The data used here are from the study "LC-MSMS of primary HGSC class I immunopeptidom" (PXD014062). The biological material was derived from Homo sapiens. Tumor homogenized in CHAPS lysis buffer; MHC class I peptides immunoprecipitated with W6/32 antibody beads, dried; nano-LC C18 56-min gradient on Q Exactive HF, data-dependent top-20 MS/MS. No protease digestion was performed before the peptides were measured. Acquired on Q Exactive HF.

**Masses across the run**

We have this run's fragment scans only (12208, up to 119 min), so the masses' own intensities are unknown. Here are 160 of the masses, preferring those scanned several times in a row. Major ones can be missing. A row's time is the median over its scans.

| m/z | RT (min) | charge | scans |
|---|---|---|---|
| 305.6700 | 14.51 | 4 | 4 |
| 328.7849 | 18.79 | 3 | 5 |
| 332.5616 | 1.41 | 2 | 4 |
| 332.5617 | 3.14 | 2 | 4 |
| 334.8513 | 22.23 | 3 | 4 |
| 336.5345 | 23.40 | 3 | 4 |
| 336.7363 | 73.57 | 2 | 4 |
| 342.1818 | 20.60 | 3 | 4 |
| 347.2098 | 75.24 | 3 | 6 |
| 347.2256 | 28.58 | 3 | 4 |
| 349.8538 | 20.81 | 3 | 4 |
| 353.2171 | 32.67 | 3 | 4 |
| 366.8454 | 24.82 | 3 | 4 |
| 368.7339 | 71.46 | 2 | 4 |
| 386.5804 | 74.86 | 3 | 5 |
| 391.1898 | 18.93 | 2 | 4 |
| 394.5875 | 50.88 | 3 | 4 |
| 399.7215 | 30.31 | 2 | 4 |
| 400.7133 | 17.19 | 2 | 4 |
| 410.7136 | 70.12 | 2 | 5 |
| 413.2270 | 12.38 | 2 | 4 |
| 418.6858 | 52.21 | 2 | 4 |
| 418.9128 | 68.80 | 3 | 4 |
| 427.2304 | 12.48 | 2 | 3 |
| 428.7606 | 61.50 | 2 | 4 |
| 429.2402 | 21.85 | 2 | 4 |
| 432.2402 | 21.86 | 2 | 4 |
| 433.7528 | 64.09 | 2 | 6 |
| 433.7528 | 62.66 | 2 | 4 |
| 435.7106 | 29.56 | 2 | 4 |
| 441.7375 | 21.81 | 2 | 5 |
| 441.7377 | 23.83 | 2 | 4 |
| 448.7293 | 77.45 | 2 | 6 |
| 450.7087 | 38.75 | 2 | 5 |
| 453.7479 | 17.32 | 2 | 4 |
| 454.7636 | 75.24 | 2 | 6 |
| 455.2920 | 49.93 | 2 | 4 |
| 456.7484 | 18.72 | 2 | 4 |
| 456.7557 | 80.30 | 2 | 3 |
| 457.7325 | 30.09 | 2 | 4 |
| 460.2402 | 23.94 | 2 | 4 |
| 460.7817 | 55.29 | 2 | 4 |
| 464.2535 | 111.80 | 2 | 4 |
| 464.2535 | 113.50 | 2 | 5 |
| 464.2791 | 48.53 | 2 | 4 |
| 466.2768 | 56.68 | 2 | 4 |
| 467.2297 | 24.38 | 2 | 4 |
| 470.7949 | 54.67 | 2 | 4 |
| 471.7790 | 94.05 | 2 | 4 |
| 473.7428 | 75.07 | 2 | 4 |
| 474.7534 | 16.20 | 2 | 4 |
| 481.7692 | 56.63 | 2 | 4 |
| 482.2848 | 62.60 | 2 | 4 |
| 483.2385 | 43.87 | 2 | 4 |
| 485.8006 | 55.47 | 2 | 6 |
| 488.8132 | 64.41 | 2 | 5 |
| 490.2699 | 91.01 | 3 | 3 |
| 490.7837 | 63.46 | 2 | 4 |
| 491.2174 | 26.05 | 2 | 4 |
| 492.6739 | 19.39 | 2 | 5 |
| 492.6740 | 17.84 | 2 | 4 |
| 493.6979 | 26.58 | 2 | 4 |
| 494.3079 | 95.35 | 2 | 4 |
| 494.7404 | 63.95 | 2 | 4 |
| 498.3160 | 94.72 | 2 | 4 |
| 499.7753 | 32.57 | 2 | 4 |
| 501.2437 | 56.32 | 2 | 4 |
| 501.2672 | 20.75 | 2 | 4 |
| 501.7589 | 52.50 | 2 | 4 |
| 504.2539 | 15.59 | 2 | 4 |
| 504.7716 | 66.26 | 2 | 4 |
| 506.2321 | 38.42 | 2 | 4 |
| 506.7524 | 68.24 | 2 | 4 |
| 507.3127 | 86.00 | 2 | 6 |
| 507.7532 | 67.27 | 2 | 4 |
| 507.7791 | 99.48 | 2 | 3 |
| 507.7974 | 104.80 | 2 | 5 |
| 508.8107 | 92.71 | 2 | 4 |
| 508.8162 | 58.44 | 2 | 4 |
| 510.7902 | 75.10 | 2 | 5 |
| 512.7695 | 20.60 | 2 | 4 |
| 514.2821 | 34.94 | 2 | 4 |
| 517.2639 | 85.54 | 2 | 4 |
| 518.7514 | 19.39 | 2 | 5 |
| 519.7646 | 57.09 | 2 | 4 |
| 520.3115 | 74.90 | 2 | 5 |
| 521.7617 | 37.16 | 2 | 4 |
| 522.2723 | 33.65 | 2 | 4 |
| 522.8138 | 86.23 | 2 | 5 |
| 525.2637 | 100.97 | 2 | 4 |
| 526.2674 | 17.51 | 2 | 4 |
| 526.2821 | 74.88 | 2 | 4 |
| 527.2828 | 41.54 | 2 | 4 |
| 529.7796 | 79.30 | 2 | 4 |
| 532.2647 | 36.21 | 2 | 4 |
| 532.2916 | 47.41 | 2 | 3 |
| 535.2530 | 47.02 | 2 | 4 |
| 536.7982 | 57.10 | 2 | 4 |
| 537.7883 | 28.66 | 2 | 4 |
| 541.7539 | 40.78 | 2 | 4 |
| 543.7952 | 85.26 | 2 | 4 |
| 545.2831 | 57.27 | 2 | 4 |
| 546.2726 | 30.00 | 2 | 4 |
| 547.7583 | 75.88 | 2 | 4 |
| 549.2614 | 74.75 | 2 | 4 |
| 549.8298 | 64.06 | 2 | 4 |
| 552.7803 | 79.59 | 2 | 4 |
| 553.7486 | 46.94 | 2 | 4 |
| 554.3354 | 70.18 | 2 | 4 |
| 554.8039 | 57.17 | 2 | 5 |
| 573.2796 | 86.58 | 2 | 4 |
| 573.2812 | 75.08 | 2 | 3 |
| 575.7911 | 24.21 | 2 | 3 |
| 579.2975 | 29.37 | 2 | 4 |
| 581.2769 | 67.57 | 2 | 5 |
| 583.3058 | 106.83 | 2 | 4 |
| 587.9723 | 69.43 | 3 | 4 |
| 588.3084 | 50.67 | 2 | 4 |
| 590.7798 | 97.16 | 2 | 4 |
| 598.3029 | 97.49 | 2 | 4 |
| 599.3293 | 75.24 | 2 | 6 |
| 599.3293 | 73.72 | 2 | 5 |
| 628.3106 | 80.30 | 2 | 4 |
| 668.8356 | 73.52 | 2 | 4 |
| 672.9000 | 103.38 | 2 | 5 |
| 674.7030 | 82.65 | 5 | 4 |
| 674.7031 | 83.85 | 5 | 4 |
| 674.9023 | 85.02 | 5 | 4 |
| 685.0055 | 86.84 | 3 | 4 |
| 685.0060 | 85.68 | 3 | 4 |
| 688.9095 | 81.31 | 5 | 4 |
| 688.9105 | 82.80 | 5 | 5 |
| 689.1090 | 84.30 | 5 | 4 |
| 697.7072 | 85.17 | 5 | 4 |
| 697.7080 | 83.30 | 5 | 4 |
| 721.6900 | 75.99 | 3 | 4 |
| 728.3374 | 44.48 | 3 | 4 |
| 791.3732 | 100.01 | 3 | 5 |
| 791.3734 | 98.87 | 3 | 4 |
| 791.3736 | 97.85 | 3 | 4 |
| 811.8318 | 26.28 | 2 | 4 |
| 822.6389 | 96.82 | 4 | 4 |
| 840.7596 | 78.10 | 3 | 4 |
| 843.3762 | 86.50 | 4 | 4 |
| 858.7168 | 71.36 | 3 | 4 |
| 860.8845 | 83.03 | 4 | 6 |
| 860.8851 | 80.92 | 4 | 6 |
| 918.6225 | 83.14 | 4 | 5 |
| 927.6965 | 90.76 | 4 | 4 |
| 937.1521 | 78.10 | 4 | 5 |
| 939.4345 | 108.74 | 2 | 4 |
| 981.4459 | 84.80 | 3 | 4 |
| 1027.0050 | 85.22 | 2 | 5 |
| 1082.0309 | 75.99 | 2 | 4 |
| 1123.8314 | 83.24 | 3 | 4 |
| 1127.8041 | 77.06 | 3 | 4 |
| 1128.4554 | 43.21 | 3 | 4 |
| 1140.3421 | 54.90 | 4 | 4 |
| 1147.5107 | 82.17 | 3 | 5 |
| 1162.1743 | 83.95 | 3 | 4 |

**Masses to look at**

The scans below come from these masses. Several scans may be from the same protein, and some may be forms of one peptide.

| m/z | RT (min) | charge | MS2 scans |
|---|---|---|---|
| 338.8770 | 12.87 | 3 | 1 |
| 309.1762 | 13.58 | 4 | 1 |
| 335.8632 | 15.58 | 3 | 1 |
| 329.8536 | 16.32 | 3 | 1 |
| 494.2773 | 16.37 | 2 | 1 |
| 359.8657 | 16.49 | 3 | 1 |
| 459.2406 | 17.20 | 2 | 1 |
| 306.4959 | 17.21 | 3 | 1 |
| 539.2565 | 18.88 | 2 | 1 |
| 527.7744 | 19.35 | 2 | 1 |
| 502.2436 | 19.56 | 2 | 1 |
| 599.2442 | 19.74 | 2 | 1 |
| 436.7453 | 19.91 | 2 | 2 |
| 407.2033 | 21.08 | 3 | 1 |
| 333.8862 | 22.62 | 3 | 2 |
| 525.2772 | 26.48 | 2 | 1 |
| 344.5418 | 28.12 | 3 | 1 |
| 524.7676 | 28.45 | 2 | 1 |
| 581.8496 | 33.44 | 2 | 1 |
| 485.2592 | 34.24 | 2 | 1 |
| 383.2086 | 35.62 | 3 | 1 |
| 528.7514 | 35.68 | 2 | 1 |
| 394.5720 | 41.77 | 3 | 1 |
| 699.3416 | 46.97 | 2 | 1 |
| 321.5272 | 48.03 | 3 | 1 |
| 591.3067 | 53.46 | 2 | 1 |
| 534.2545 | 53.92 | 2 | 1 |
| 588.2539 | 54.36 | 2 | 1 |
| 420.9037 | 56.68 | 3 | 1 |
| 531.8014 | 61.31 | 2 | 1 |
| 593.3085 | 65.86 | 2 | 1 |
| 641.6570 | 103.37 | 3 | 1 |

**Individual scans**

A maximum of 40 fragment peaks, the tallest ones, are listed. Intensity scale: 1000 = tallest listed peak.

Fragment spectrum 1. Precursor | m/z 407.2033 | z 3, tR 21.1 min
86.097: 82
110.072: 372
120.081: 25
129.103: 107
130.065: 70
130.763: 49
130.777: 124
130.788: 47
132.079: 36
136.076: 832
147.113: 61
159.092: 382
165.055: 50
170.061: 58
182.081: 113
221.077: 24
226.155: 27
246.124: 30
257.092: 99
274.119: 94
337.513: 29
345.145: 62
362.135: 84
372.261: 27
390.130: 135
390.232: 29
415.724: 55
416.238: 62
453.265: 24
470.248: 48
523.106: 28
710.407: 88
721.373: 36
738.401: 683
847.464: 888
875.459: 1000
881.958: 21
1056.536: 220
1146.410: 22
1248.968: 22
Fragment ions: H immonium at 110.072 | Y immonium at 136.076 | y1 at 182.081 | y2 at 345.145 | b4-NH3 at 470.248 | a7 at 710.407 | b7-NH3 at 721.373 | b7 at 738.401 | a8 at 847.464 | b8 at 875.459
Ranking: {"RRSSPPGHYY": "90%"}

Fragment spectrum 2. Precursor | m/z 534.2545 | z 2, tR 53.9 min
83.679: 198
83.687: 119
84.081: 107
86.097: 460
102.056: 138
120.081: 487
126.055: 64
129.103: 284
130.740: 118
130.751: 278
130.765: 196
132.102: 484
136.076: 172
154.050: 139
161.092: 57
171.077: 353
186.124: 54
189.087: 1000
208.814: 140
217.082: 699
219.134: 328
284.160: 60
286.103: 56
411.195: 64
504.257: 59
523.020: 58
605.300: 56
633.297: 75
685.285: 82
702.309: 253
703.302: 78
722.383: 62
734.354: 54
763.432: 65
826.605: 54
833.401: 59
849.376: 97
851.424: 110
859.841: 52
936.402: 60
Fragment ions: K-NH3 immonium at 84.081 | L/I immonium at 86.097 | E immonium at 102.056 | F immonium at 120.081 | y1 at 132.102 | a2 at 189.087 | b2 at 217.082 | y2 at 219.134 | internal NKNF at 504.257 | b6-NH3 at 685.285 | b6 at 702.309 | y6 at 722.383 | b7 at 849.376 | y7 at 851.424 | b8 at 936.402
Ranking: {"SEENKNFSL": "99%"}

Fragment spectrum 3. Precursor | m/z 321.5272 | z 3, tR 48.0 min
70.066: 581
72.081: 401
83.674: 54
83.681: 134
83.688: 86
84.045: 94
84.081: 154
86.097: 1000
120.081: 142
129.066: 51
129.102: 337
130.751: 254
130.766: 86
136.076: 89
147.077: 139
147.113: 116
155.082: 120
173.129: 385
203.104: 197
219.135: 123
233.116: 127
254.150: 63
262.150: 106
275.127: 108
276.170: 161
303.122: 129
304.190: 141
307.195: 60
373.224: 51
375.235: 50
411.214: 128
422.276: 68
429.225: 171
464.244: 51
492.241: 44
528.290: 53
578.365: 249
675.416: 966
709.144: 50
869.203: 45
Fragment ions: P immonium at 70.066 | V immonium at 72.081 | K-NH3 immonium at 84.081 | L/I immonium at 86.097 | F immonium at 120.081 | y1-H2O at 129.102 | a2 at 147.077 | y1 at 147.113 | internal PG at 155.082 | internal PGV at 254.150 | internal FK at 276.170 | y3 at 422.276 | y5 at 578.365 | y6 at 675.416
Ranking: {"SSLPGVFKK": "98%"}

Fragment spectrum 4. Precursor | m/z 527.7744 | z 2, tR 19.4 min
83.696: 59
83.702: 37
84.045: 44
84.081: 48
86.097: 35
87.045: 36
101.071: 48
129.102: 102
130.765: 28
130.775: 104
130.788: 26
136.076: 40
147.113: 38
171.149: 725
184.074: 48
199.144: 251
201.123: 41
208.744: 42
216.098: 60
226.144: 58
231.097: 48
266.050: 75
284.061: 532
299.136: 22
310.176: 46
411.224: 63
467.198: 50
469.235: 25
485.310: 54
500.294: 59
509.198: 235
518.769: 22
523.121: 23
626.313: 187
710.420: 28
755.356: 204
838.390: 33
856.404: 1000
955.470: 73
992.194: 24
Fragment ions: E-H2O immonium at 84.045 | K-NH3 immonium at 84.081 | Q immonium at 101.071 | y1-H2O at 129.102 | Y immonium at 136.076 | y1 at 147.113 | a2 at 171.149 | b2 at 199.144 | internal VT at 201.123 | internal SQ at 216.098 | internal TE at 231.097 | y2 at 310.176 | y3 at 411.224 | y8-H2O++ at 469.235 | p-H2O++ at 518.769 | y5 at 626.313 | y6 at 755.356 | y7-H2O at 838.390 | y7 at 856.404 | y8 at 955.470
Ranking: {"VVTESQTYK": "99%"}

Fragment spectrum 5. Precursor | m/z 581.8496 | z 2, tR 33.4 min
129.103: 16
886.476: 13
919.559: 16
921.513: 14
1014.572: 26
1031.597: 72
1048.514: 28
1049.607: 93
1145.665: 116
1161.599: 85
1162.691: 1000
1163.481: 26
Fragment ions: b7-NH3 at 886.476 | y7 at 919.559 | b8-NH3 at 1014.572 | b8 at 1031.597 | p at 1162.691
Ranking: {"SRMIRKMKL": "90%"}

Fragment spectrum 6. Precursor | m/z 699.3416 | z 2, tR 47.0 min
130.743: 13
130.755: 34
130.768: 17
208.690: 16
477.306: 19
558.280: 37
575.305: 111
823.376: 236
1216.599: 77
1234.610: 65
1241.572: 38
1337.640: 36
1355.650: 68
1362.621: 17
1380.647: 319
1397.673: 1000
Fragment ions: b4-NH3 at 558.280 | b4 at 575.305 | y7 at 823.376 | b10 at 1216.599 | y10 at 1241.572 | p at 1397.673
Ranking: {"RRFDPARGMEY": "90%"}

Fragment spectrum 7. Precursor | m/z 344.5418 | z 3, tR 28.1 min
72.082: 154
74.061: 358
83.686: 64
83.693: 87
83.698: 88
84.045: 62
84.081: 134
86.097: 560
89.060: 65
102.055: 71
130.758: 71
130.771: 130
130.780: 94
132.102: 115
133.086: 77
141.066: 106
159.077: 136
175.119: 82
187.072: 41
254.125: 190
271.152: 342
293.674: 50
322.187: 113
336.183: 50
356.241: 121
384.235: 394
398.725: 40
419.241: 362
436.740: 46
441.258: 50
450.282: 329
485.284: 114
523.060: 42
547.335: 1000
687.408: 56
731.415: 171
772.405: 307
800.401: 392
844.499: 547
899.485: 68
Fragment ions: y1++ at 74.061 | K-NH3 immonium at 84.081 | L/I immonium at 86.097 | b2-NH3 at 254.125 | b2 at 271.152 | a3 at 356.241 | b3 at 384.235 | y3 at 450.282 | b4 at 485.284 | y4 at 547.335
Ranking: {"NRLTPFRK": "98%"}

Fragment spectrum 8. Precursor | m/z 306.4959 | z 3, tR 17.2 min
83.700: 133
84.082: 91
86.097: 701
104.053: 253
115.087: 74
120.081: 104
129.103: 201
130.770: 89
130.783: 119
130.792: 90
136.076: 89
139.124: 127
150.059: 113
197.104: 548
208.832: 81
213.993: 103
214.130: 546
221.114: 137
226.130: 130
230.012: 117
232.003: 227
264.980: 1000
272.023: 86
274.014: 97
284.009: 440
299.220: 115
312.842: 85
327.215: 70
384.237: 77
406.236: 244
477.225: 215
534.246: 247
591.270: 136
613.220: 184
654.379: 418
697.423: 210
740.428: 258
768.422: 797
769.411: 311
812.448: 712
Fragment ions: L/I immonium at 86.097 | M immonium at 104.053 | y1 at 150.059 | b2-NH3 at 197.104 | b2 at 214.130 | a3 at 299.220 | b3 at 327.215 | b4 at 384.237 | y4 at 477.225 | y5 at 534.246 | y6 at 591.270 | b7 at 654.379 | a8 at 740.428 | b8 at 768.422
Ranking: {"GRIGGGRNM": "90%", "GRLGGGGGRM": "5%"}
The evidence is split between these peptides.

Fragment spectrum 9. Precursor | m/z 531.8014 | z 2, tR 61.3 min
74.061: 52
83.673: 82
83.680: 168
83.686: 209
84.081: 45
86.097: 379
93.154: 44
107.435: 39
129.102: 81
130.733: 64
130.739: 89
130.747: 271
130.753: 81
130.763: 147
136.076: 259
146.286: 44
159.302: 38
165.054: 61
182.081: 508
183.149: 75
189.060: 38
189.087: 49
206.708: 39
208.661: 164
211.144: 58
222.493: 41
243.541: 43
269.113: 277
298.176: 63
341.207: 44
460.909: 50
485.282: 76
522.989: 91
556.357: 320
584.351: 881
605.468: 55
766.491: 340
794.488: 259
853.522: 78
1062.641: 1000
Fragment ions: T immonium at 74.061 | L/I immonium at 86.097 | Y immonium at 136.076 | y1 at 182.081 | internal PL-CO at 183.149 | internal PL at 211.144 | y2 at 269.113 | internal PLS at 298.176 | b7++ at 341.207 | b5 at 485.282 | a6 at 556.357 | b6 at 584.351 | a8 at 766.491 | b8 at 794.488
Ranking: {"ARVTGVPLSY": "99%"}

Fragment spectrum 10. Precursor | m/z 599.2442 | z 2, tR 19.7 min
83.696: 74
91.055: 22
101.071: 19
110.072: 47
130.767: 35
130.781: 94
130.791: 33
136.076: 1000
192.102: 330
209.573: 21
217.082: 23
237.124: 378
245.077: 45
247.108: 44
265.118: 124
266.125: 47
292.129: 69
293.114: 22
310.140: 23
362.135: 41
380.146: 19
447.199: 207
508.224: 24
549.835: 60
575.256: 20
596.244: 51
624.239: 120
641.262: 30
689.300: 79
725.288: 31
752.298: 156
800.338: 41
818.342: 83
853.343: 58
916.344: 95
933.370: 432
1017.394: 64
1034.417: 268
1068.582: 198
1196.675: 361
Fragment ions: Q immonium at 101.071 | H immonium at 110.072 | Y immonium at 136.076 | internal TD at 217.082 | a2 at 237.124 | internal DE at 245.077 | b2-H2O at 247.108 | b2 at 265.118 | internal QH at 266.125 | y2-H2O at 292.129 | y2-NH3 at 293.114 | y2 at 310.140 | b3-H2O at 362.135 | b3 at 380.146 | y3 at 447.199 | internal NQHQ at 508.224 | y4 at 575.256 | y5 at 689.300 | y6-H2O at 800.338 | y6 at 818.342 | y7-NH3 at 916.344 | y7 at 933.370 | y8-NH3 at 1017.394 | y8 at 1034.417
Ranking: {"YTDENQHQY": "99%"}

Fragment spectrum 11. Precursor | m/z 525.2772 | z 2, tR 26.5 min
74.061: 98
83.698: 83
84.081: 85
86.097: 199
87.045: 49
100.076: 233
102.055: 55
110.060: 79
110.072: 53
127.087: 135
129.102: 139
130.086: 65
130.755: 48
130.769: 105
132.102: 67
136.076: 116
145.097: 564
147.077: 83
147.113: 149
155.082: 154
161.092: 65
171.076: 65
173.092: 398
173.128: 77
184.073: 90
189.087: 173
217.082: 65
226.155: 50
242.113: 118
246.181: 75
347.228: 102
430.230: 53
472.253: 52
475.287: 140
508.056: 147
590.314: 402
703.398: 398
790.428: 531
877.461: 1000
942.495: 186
Fragment ions: T immonium at 74.061 | K-NH3 immonium at 84.081 | L/I immonium at 86.097 | y1-H2O at 129.102 | y1-NH3 at 130.086 | a2 at 145.097 | y1 at 147.113 | b2-H2O at 155.082 | internal TS-CO at 161.092 | internal TS-H2O at 171.076 | b2 at 173.092 | internal TS at 189.087 | b3-H2O at 242.113 | y2 at 246.181 | y3 at 347.228 | y8-H2O++ at 430.230 | y4 at 475.287 | y5 at 590.314 | y6 at 703.398 | y7 at 790.428 | y8 at 877.461
Ranking: {"ATSSLDQTVK": "99%"}

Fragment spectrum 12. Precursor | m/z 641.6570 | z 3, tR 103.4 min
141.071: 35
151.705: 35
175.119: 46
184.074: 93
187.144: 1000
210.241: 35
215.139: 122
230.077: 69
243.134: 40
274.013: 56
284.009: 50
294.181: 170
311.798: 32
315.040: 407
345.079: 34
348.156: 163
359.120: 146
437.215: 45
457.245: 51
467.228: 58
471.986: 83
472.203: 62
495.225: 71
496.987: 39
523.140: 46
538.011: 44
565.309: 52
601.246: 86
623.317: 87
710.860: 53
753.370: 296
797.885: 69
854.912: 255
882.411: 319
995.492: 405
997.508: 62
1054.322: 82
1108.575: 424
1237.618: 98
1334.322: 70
Fragment ions: y1 at 175.119 | a2 at 187.144 | b2 at 215.139 | internal ND at 230.077 | internal EL at 243.134 | internal NDE at 359.120 | y3 at 437.215 | internal LNDE at 472.203 | y4 at 565.309 | y6 at 753.370 | y13++ at 797.885 | y14++ at 854.912 | y7 at 882.411 | y8 at 995.492 | y9 at 1108.575 | y10 at 1237.618
Ranking: {"TLNDELEIIEGMKFDR": "99%"}

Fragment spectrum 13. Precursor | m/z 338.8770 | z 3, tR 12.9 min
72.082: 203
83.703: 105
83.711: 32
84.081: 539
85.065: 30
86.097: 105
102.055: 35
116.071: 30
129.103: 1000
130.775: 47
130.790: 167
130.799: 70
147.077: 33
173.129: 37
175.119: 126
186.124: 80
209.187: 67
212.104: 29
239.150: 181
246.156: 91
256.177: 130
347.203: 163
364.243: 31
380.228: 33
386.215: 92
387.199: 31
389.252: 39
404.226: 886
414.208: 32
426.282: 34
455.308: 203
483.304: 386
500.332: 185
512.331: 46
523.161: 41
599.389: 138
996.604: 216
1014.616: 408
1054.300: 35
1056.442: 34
Fragment ions: V immonium at 72.082 | K-NH3 immonium at 84.081 | L/I immonium at 86.097 | y1 at 175.119 | b2-NH3 at 239.150 | y2 at 246.156 | b2 at 256.177 | y3 at 347.203 | y8++ at 380.228 | y4-H2O at 386.215 | y4-NH3 at 387.199 | y4 at 404.226 | b4 at 426.282 | a5 at 455.308 | b5 at 483.304 | p at 1014.616
Ranking: {"VRIGGKGTAR": "99%"}

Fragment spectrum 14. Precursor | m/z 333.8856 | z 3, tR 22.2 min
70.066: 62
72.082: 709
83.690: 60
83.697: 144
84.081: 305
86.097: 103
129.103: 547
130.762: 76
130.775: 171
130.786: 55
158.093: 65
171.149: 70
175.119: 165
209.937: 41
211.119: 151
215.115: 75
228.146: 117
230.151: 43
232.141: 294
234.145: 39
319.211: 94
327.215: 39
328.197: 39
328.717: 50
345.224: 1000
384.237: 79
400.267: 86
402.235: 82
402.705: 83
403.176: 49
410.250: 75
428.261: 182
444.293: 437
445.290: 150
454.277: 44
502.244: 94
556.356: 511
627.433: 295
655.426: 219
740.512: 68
Fragment ions: V immonium at 72.082 | K-NH3 immonium at 84.081 | L/I immonium at 86.097 | y1-NH3 at 158.093 | y1 at 175.119 | b2-NH3 at 211.119 | y2-NH3 at 215.115 | b2 at 228.146 | internal TK at 230.151 | y2 at 232.141 | b6-H2O++ at 319.211 | b3 at 327.215 | y3-NH3 at 328.197 | y3 at 345.224 | a4 at 400.267 | b4-H2O at 410.250 | b4 at 428.261 | y4 at 444.293 | b5 at 556.356 | a6 at 627.433 | b6 at 655.426
Ranking: {"ARVTKVLGR": "99%"}

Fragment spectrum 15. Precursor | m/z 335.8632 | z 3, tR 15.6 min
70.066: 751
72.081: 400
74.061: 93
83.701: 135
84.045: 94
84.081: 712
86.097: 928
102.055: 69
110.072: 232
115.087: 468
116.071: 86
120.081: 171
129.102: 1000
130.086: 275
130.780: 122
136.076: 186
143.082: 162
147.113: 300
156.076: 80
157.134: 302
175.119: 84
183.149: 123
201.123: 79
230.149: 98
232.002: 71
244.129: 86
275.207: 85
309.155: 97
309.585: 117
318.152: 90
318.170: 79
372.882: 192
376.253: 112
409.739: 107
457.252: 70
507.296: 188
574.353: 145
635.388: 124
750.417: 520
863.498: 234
Fragment ions: y1++ at 74.061 | K-NH3 immonium at 84.081 | L/I immonium at 86.097 | a2 at 115.087 | y1-H2O at 129.102 | y1-NH3 at 130.086 | b2 at 143.082 | y1 at 147.113 | y2 at 275.207 | y3 at 376.253 | y4 at 507.296 | y5 at 635.388 | y6 at 750.417 | y7 at 863.498
Ranking: {"AAIDKMTKK": "99%"}

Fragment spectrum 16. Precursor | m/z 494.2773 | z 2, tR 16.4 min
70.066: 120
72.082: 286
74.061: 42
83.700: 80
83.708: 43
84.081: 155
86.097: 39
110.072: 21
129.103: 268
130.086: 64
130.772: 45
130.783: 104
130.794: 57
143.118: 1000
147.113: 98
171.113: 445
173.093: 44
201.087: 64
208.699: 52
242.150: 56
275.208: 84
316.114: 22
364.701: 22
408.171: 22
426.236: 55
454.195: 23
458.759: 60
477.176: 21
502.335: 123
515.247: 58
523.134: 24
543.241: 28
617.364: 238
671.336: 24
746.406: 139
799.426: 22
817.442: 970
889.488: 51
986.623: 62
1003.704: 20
Fragment ions: V immonium at 72.082 | K-NH3 immonium at 84.081 | L/I immonium at 86.097 | y1-H2O at 129.103 | y1-NH3 at 130.086 | a2 at 143.118 | y1 at 147.113 | b2 at 171.113 | internal AE-CO at 173.093 | internal AE at 201.087 | b3 at 242.150 | y2 at 275.208 | internal AED at 316.114 | y7-H2O++ at 364.701 | y9++ at 458.759 | y5 at 502.335 | a6 at 515.247 | b6 at 543.241 | y6 at 617.364 | y7 at 746.406 | y8-H2O at 799.426 | y8 at 817.442
Ranking: {"AVAEDGGLKK": "99%"}

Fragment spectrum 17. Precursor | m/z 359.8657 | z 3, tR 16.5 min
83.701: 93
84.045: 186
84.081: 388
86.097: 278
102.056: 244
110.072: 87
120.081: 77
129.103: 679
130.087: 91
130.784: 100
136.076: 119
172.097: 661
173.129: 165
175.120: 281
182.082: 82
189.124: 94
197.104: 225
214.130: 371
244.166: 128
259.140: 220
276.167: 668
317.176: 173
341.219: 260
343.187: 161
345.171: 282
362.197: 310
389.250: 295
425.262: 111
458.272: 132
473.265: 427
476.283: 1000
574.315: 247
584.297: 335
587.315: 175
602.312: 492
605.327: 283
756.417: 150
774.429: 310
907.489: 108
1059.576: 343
Fragment ions: E-H2O immonium at 84.045 | K-NH3 immonium at 84.081 | L/I immonium at 86.097 | E immonium at 102.056 | y1 at 175.120 | b2-NH3 at 197.104 | b2 at 214.130 | y2-NH3 at 259.140 | y2 at 276.167 | a3 at 317.176 | b3 at 345.171 | y3 at 389.250 | y4-H2O at 458.272 | b4 at 473.265 | y4 at 476.283 | a5 at 574.315 | b5-H2O at 584.297 | y5-H2O at 587.315 | b5 at 602.312 | y5 at 605.327
Ranking: {"GRMKESITR": "99%"}

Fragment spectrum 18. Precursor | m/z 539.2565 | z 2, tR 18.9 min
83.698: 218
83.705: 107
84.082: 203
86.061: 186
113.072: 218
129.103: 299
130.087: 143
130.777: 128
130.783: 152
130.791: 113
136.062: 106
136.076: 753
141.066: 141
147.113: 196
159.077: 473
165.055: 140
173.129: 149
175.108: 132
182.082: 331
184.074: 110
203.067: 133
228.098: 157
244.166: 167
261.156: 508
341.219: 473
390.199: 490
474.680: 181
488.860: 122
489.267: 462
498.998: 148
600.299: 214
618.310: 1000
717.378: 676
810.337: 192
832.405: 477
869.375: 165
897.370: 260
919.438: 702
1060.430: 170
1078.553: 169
Fragment ions: K-NH3 immonium at 84.082 | y1-H2O at 129.103 | y1-NH3 at 130.087 | b2-H2O at 141.066 | y1 at 147.113 | b2 at 159.077 | internal SD at 203.067 | b3-H2O at 228.098 | y3 at 390.199 | y4 at 489.267 | y5-H2O at 600.299 | y5 at 618.310 | y6 at 717.378 | y7 at 832.405 | y8 at 919.438
Ranking: {"GTSDVEVNEK": "99%"}

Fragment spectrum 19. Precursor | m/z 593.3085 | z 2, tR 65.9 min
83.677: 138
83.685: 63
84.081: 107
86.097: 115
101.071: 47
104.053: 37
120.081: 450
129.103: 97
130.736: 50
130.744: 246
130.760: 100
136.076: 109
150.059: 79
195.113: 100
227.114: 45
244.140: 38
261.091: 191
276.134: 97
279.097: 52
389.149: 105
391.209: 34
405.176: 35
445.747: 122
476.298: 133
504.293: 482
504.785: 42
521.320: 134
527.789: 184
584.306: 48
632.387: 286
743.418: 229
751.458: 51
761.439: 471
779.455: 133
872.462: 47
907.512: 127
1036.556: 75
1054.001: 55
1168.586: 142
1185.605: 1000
Fragment ions: K-NH3 immonium at 84.081 | L/I immonium at 86.097 | Q immonium at 101.071 | M immonium at 104.053 | F immonium at 120.081 | y1 at 150.059 | b2-NH3 at 227.114 | b2 at 244.140 | y2-H2O at 261.091 | internal FQ at 276.134 | y2 at 279.097 | y3-H2O at 389.149 | b3 at 391.209 | internal FQE at 405.176 | b7-NH3++ at 445.747 | a4 at 476.298 | b4 at 504.293 | p-H2O++ at 584.306 | b5 at 632.387 | a6 at 751.458 | b6-H2O at 761.439 | b6 at 779.455 | b7 at 907.512 | b8 at 1036.556 | p at 1185.605
Ranking: {"SRFIKFQEM": "99%"}

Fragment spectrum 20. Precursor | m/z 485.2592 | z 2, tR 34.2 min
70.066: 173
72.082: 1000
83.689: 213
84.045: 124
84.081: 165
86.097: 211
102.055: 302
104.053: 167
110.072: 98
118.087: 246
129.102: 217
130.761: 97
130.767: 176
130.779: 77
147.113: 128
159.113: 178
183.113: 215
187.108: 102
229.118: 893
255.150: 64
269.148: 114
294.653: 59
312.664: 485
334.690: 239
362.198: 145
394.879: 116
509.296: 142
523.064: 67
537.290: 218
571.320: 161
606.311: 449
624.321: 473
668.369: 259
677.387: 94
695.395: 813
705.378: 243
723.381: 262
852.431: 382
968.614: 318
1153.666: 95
Fragment ions: V immonium at 72.082 | E-H2O immonium at 84.045 | E immonium at 102.055 | H immonium at 110.072 | y1 at 118.087 | internal SV-CO at 159.113 | internal SV at 187.108 | y2-H2O at 229.118 | b5++ at 269.148 | b6++ at 312.664 | b7++ at 362.198 | a5 at 509.296 | b5 at 537.290 | b6-H2O at 606.311 | b6 at 624.321 | b7-H2O at 705.378 | b8 at 852.431
Ranking: {"GRHSVSVEV": "99%"}

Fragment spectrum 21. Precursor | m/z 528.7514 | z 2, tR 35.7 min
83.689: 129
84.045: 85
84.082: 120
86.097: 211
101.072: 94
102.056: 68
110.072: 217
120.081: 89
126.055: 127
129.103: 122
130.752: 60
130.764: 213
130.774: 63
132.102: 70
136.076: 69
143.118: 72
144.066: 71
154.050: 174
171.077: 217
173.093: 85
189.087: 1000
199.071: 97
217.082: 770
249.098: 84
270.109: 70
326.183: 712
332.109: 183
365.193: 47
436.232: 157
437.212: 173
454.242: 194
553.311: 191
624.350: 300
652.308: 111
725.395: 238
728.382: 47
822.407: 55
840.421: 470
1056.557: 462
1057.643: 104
Fragment ions: E-H2O immonium at 84.045 | L/I immonium at 86.097 | Q immonium at 101.072 | E immonium at 102.056 | H immonium at 110.072 | y1 at 132.102 | internal TA at 173.093 | a2 at 189.087 | b2-H2O at 199.071 | b2 at 217.082 | y3 at 326.183 | b3 at 332.109 | internal VQH at 365.193 | y4-H2O at 436.232 | y4-NH3 at 437.212 | y4 at 454.242 | y5 at 553.311 | y6 at 624.350 | y7 at 725.395 | y8-H2O at 822.407 | y8 at 840.421
Ranking: {"SEDTAVQHGL": "99%"}

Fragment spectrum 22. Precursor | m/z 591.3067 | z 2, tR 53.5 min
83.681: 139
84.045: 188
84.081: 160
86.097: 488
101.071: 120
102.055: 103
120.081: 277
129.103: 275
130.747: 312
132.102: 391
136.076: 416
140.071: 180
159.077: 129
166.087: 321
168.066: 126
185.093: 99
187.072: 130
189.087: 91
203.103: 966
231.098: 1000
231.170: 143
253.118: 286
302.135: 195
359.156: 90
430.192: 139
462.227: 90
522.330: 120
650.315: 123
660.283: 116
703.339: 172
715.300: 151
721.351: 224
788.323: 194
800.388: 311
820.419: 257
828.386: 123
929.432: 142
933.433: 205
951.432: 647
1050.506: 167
Fragment ions: E-H2O immonium at 84.045 | K-NH3 immonium at 84.081 | L/I immonium at 86.097 | Q immonium at 101.071 | E immonium at 102.055 | y1 at 132.102 | Y immonium at 136.076 | a2 at 203.103 | b2 at 231.098 | y2 at 231.170 | b3 at 302.135 | internal TQE at 359.156 | internal EATQ at 430.192 | y4 at 522.330 | b6 at 660.283 | b8-H2O at 933.433 | b8 at 951.432 | b9 at 1050.506
Ranking: {"TEATQEKYVL": "99%"}

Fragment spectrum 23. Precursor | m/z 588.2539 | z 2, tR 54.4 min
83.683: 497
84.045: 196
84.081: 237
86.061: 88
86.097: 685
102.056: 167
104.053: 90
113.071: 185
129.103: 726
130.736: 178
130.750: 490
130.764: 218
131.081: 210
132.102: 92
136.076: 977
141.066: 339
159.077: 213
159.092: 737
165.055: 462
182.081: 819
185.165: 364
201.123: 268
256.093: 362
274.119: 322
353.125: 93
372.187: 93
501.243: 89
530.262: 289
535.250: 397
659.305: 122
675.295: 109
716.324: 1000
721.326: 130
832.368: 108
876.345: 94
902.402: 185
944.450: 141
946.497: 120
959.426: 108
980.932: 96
Fragment ions: E-H2O immonium at 84.045 | K-NH3 immonium at 84.081 | E immonium at 102.056 | a2 at 131.081 | Y immonium at 136.076 | b2-H2O at 141.066 | b2 at 159.077 | W immonium at 159.092 | y1 at 182.081 | b3-H2O at 256.093 | internal GEKG at 372.187 | internal WGEK at 501.243 | y4 at 530.262 | y5 at 659.305 | y6 at 716.324 | y7 at 902.402
Ranking: {"GTDWGEKGYY": "99%"}

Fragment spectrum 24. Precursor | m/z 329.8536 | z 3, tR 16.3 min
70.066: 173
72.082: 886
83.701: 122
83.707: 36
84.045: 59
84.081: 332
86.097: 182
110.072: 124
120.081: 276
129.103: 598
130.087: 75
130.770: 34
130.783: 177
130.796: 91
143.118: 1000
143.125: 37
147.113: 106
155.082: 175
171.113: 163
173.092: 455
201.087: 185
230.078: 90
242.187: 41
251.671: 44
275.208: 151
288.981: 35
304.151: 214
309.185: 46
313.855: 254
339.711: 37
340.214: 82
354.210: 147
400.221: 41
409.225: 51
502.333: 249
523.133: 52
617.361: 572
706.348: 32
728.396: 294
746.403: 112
The same neutral mass as scan 16, in a different charge state and at about the same time. Recurring here: scan 16's b2, y1, y2, y5, y6 and y7.
Fragment ions: V immonium at 72.082 | E-H2O immonium at 84.045 | K-NH3 immonium at 84.081 | L/I immonium at 86.097 | y1-H2O at 129.103 | y1-NH3 at 130.087 | a2 at 143.118 | y1 at 147.113 | b2 at 171.113 | internal AE-CO at 173.092 | internal AE at 201.087 | internal DGG at 230.078 | internal LK at 242.187 | y5++ at 251.671 | y2 at 275.208 | y6++ at 309.185 | y8-H2O++ at 400.221 | y8++ at 409.225 | y5 at 502.333 | y6 at 617.361 | y7-H2O at 728.396 | y7 at 746.403
Ranking: {"AVAEDGGLKK": "99%"}

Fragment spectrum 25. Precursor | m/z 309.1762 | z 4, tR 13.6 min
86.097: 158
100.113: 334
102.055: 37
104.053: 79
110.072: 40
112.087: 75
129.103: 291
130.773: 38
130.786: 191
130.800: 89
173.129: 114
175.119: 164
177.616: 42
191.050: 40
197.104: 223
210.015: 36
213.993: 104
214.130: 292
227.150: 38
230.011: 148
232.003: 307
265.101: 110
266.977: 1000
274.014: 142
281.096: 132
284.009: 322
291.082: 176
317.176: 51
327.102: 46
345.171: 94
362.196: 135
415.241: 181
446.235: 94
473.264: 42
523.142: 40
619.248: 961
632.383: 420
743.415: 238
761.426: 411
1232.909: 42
Against scan 17, the neutral mass is about 156.10 Da heavier. Shared peaks include that scan's b2, b3, b4 and y1. Shifted by that mass: scan 17's y4 to 632.383 (y5 here), y5 to 761.426 (y6 here).
Fragment ions: L/I immonium at 86.097 | E immonium at 102.055 | M immonium at 104.053 | R-NH3 immonium at 112.087 | y1 at 175.119 | b2-NH3 at 197.104 | b2 at 214.130 | a3 at 317.176 | b3 at 345.171 | y3-NH3 at 415.241 | b4 at 473.264 | y5 at 632.383 | y6-H2O at 743.415 | y6 at 761.426
Ranking: {"GRMKESITRR": "99%"}

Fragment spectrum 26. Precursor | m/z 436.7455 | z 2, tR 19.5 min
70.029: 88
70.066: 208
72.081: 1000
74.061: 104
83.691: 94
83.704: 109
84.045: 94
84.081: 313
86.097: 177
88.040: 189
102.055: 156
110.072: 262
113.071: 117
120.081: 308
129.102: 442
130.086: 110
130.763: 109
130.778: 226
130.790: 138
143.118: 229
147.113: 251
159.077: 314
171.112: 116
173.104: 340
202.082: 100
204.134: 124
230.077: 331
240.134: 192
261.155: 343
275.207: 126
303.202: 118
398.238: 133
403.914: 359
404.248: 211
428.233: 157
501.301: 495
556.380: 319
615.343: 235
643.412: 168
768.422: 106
Fragment ions: P immonium at 70.066 | V immonium at 72.081 | T immonium at 74.061 | K-NH3 immonium at 84.081 | y1-H2O at 129.102 | y1-NH3 at 130.086 | y1 at 147.113 | b2 at 159.077 | y2 at 204.134 | b3-H2O at 240.134 | y3 at 303.202 | y4 at 404.248 | p-NH3++ at 428.233 | y5 at 501.301 | y6 at 615.343
Ranking: {"GTVNPTVGK": "99%"}

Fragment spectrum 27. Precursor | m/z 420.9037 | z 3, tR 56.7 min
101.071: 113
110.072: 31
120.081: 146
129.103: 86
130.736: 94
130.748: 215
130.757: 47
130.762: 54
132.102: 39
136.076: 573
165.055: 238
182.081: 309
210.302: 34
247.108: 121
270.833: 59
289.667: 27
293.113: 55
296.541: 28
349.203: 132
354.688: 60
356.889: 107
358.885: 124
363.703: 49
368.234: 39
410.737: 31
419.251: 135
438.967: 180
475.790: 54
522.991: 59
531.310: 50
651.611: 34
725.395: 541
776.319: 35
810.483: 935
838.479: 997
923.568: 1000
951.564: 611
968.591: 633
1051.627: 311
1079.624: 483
Fragment ions: a1 at 101.071 | H immonium at 110.072 | F immonium at 120.081 | Y immonium at 136.076 | y1 at 182.081 | b4++ at 289.667 | y2-NH3 at 293.113 | b5-NH3++ at 354.688 | b6-H2O++ at 410.737 | b8-H2O++ at 531.310 | b5 at 725.395 | a6 at 810.483 | b6 at 838.479 | a7 at 923.568 | b7 at 951.564 | a8 at 1051.627 | b8 at 1079.624
Ranking: {"QRRHFIIQY": "99%"}

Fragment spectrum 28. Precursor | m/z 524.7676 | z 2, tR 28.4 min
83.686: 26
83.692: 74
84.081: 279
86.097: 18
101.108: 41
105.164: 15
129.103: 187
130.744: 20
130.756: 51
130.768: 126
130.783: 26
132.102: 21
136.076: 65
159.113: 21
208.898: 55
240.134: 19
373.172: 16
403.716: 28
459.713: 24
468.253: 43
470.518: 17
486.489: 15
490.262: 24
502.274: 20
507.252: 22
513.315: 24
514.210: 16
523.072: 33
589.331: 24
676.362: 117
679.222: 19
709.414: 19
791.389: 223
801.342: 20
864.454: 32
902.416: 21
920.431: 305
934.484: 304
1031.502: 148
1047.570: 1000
Fragment ions: K-NH3 immonium at 84.081 | L/I immonium at 86.097 | a1 at 101.108 | y1 at 132.102 | b2-H2O at 240.134 | b3 at 373.172 | y4 at 490.262 | y5 at 589.331 | y6 at 676.362 | y7 at 791.389 | y8-H2O at 902.416 | y8 at 920.431
Ranking: {"KEDSVSRDL": "99%"}

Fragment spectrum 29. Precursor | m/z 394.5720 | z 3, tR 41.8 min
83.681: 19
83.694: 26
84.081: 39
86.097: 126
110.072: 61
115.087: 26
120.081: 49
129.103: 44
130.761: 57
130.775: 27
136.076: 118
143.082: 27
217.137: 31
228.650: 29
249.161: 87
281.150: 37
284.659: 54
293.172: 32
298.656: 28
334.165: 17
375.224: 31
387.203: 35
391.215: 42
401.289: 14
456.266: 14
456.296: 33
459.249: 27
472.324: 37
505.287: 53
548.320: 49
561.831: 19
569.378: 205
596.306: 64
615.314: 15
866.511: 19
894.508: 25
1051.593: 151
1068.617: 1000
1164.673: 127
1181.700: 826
Fragment ions: L/I immonium at 86.097 | H immonium at 110.072 | Y immonium at 136.076 | b4-NH3++ at 298.656 | b6++ at 391.215 | y3 at 401.289 | b3-NH3 at 459.249 | y4 at 472.324 | y5 at 569.378 | b4-NH3 at 596.306 | a7 at 866.511 | b7 at 894.508 | p at 1181.700
Ranking: {"RRYHPALRL": "99%"}

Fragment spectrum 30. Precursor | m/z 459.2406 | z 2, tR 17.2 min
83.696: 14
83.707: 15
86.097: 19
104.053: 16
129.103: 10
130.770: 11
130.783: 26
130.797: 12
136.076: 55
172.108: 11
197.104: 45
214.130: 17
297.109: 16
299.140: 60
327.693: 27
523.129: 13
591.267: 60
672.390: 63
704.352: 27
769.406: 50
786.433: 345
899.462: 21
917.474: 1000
Fragment ions: L/I immonium at 86.097 | M immonium at 104.053 | b2-NH3 at 197.104 | b2 at 214.130 | b7++ at 327.693 | y6 at 591.267 | y7 at 704.352 | p at 917.474
Ranking: {"GRIGGGRNM": "90%"}

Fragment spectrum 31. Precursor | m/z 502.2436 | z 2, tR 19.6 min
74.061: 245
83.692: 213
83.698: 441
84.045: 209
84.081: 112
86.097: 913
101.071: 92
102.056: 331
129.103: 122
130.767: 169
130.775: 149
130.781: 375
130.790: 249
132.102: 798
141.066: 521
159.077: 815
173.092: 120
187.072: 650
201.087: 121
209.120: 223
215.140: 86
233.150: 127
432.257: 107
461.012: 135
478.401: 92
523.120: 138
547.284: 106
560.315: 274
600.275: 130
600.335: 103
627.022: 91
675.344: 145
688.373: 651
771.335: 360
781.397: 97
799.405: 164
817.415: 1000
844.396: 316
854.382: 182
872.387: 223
Fragment ions: T immonium at 74.061 | E-H2O immonium at 84.045 | L/I immonium at 86.097 | Q immonium at 101.071 | E immonium at 102.056 | y1 at 132.102 | a2 at 159.077 | b2 at 187.072 | y2-H2O at 215.140 | y2 at 233.150 | y6 at 560.315 | b5 at 600.275 | y7 at 688.373 | b8 at 771.335 | y8-H2O at 799.405 | y8 at 817.415 | a9 at 844.396 | b9-H2O at 854.382 | b9 at 872.387
Ranking: {"GEEQRGGGTL": "99%"}

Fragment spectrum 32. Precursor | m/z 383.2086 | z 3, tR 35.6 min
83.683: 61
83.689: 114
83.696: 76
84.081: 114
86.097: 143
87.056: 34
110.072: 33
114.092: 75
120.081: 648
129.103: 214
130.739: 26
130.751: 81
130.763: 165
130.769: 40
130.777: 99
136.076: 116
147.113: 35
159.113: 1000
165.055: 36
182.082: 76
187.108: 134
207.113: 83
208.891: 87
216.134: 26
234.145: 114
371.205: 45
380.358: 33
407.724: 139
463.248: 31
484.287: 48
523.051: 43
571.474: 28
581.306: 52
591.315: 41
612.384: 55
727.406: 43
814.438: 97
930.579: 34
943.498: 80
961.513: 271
Fragment ions: K-NH3 immonium at 84.081 | L/I immonium at 86.097 | H immonium at 110.072 | F immonium at 120.081 | y1-H2O at 129.103 | y1 at 147.113 | a2 at 159.113 | b2 at 187.108 | y2-H2O at 216.134 | y2 at 234.145 | y3 at 371.205 | y7++ at 407.724 | y4 at 484.287 | y5 at 612.384 | y6 at 727.406 | y7 at 814.438 | y8-H2O at 943.498 | y8 at 961.513
Ranking: {"SVFSDKLHSK": "99%"}

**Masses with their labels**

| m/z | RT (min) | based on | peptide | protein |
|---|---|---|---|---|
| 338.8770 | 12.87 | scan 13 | VRIGGKGTAR | BTF3 (or a close relative) |
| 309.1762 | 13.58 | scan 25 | GRMKESITRR | FLNC |
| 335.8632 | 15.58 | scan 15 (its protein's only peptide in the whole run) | AAIDKMTKK | EEFSEC (rests on one peptide) |
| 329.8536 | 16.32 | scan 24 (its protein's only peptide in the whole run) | AVAEDGGLKK | DCUN1D5 (rests on one peptide) |
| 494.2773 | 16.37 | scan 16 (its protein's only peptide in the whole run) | AVAEDGGLKK | DCUN1D5 (rests on one peptide) |
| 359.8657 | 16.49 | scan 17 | GRMKESITR | FLNC |
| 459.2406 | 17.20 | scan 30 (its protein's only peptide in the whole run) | GRIGGGRNM | PTGS1 (rests on one peptide) |
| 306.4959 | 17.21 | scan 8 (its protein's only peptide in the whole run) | GRIGGGRNM | PTGS1 (rests on one peptide) |
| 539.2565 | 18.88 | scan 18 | GTSDVEVNEK | HSPD1 |
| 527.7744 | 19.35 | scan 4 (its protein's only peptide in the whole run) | VVTESQTYK | HERC2 (rests on one peptide) |
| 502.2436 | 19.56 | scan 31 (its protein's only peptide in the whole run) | GEEQRGGGTL | DNASE2 (rests on one peptide) |
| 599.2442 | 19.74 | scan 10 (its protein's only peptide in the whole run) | YTDENQHQY | TMEM67 (rests on one peptide) |
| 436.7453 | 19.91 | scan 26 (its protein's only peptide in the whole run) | GTVNPTVGK | TENM4 (rests on one peptide) |
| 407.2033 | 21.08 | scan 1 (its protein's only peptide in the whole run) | RRSSPPGHYY | OCIAD1 (rests on one peptide) |
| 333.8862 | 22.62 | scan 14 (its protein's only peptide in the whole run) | ARVTKVLGR | RPS28 (rests on one peptide) |
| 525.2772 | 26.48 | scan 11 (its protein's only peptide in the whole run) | ATSSLDQTVK | WDR18 (rests on one peptide) |
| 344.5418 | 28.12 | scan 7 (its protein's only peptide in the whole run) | NRLTPFRK | SPATA13 (rests on one peptide) |
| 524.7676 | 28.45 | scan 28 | KEDSVSRDL | IFIT3 |
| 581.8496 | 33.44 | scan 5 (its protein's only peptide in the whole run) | SRMIRKMKL | RPL18 (rests on one peptide) |
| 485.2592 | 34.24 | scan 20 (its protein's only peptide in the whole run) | GRHSVSVEV | PARD3 (rests on one peptide) |
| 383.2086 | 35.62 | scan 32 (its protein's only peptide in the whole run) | SVFSDKLHSK | RSBN1L (rests on one peptide) |
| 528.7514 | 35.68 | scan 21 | SEDTAVQHGL | IFIT3 |
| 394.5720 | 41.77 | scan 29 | RRYHPALRL | CHPF |
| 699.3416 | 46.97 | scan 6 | RRFDPARGMEY | CHPF (or a close relative) |
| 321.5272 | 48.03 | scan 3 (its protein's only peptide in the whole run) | SSLPGVFKK | RECK (rests on one peptide) |
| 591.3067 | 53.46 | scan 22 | TEATQEKYVL | OSBPL8 |
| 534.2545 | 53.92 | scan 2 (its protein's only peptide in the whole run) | SEENKNFSL | PDZRN3 (rests on one peptide) |
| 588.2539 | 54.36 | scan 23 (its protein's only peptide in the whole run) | GTDWGEKGYY | CTSF (rests on one peptide) |
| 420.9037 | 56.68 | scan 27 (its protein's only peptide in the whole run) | QRRHFIIQY | FER (rests on one peptide) |
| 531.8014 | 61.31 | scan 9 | ARVTGVPLSY | POLD1 |
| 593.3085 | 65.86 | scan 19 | SRFIKFQEM | MCM7 |
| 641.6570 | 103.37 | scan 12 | TLNDELEIIEGMKFDR | HSPD1 |

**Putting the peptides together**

- Scans 6 and 29: 2 peptides of Chondroitin sulfate synthase 2 (CHPF, Q8IZ52). These scans cover residues 435-443 and 453-463 of its 775 residues. 1 of the peptides could also come from a close relative.
- Scans 12 and 18: 2 peptides of 60 kDa heat shock protein, mitochondrial (HSPD1, P10809). These scans cover residues 206-221 and 408-417 of its 573 residues.
- Scans 17 and 25: 2 peptides of Filamin-C (FLNC, Q14315). These scans cover residues 2132-2141 of its 2725 residues.
- Scans 21 and 28: 2 peptides of Interferon-induced protein with tetratricopeptide repeats 3 (IFIT3, O14879). These scans cover residues 26-34 and 374-383 of its 490 residues.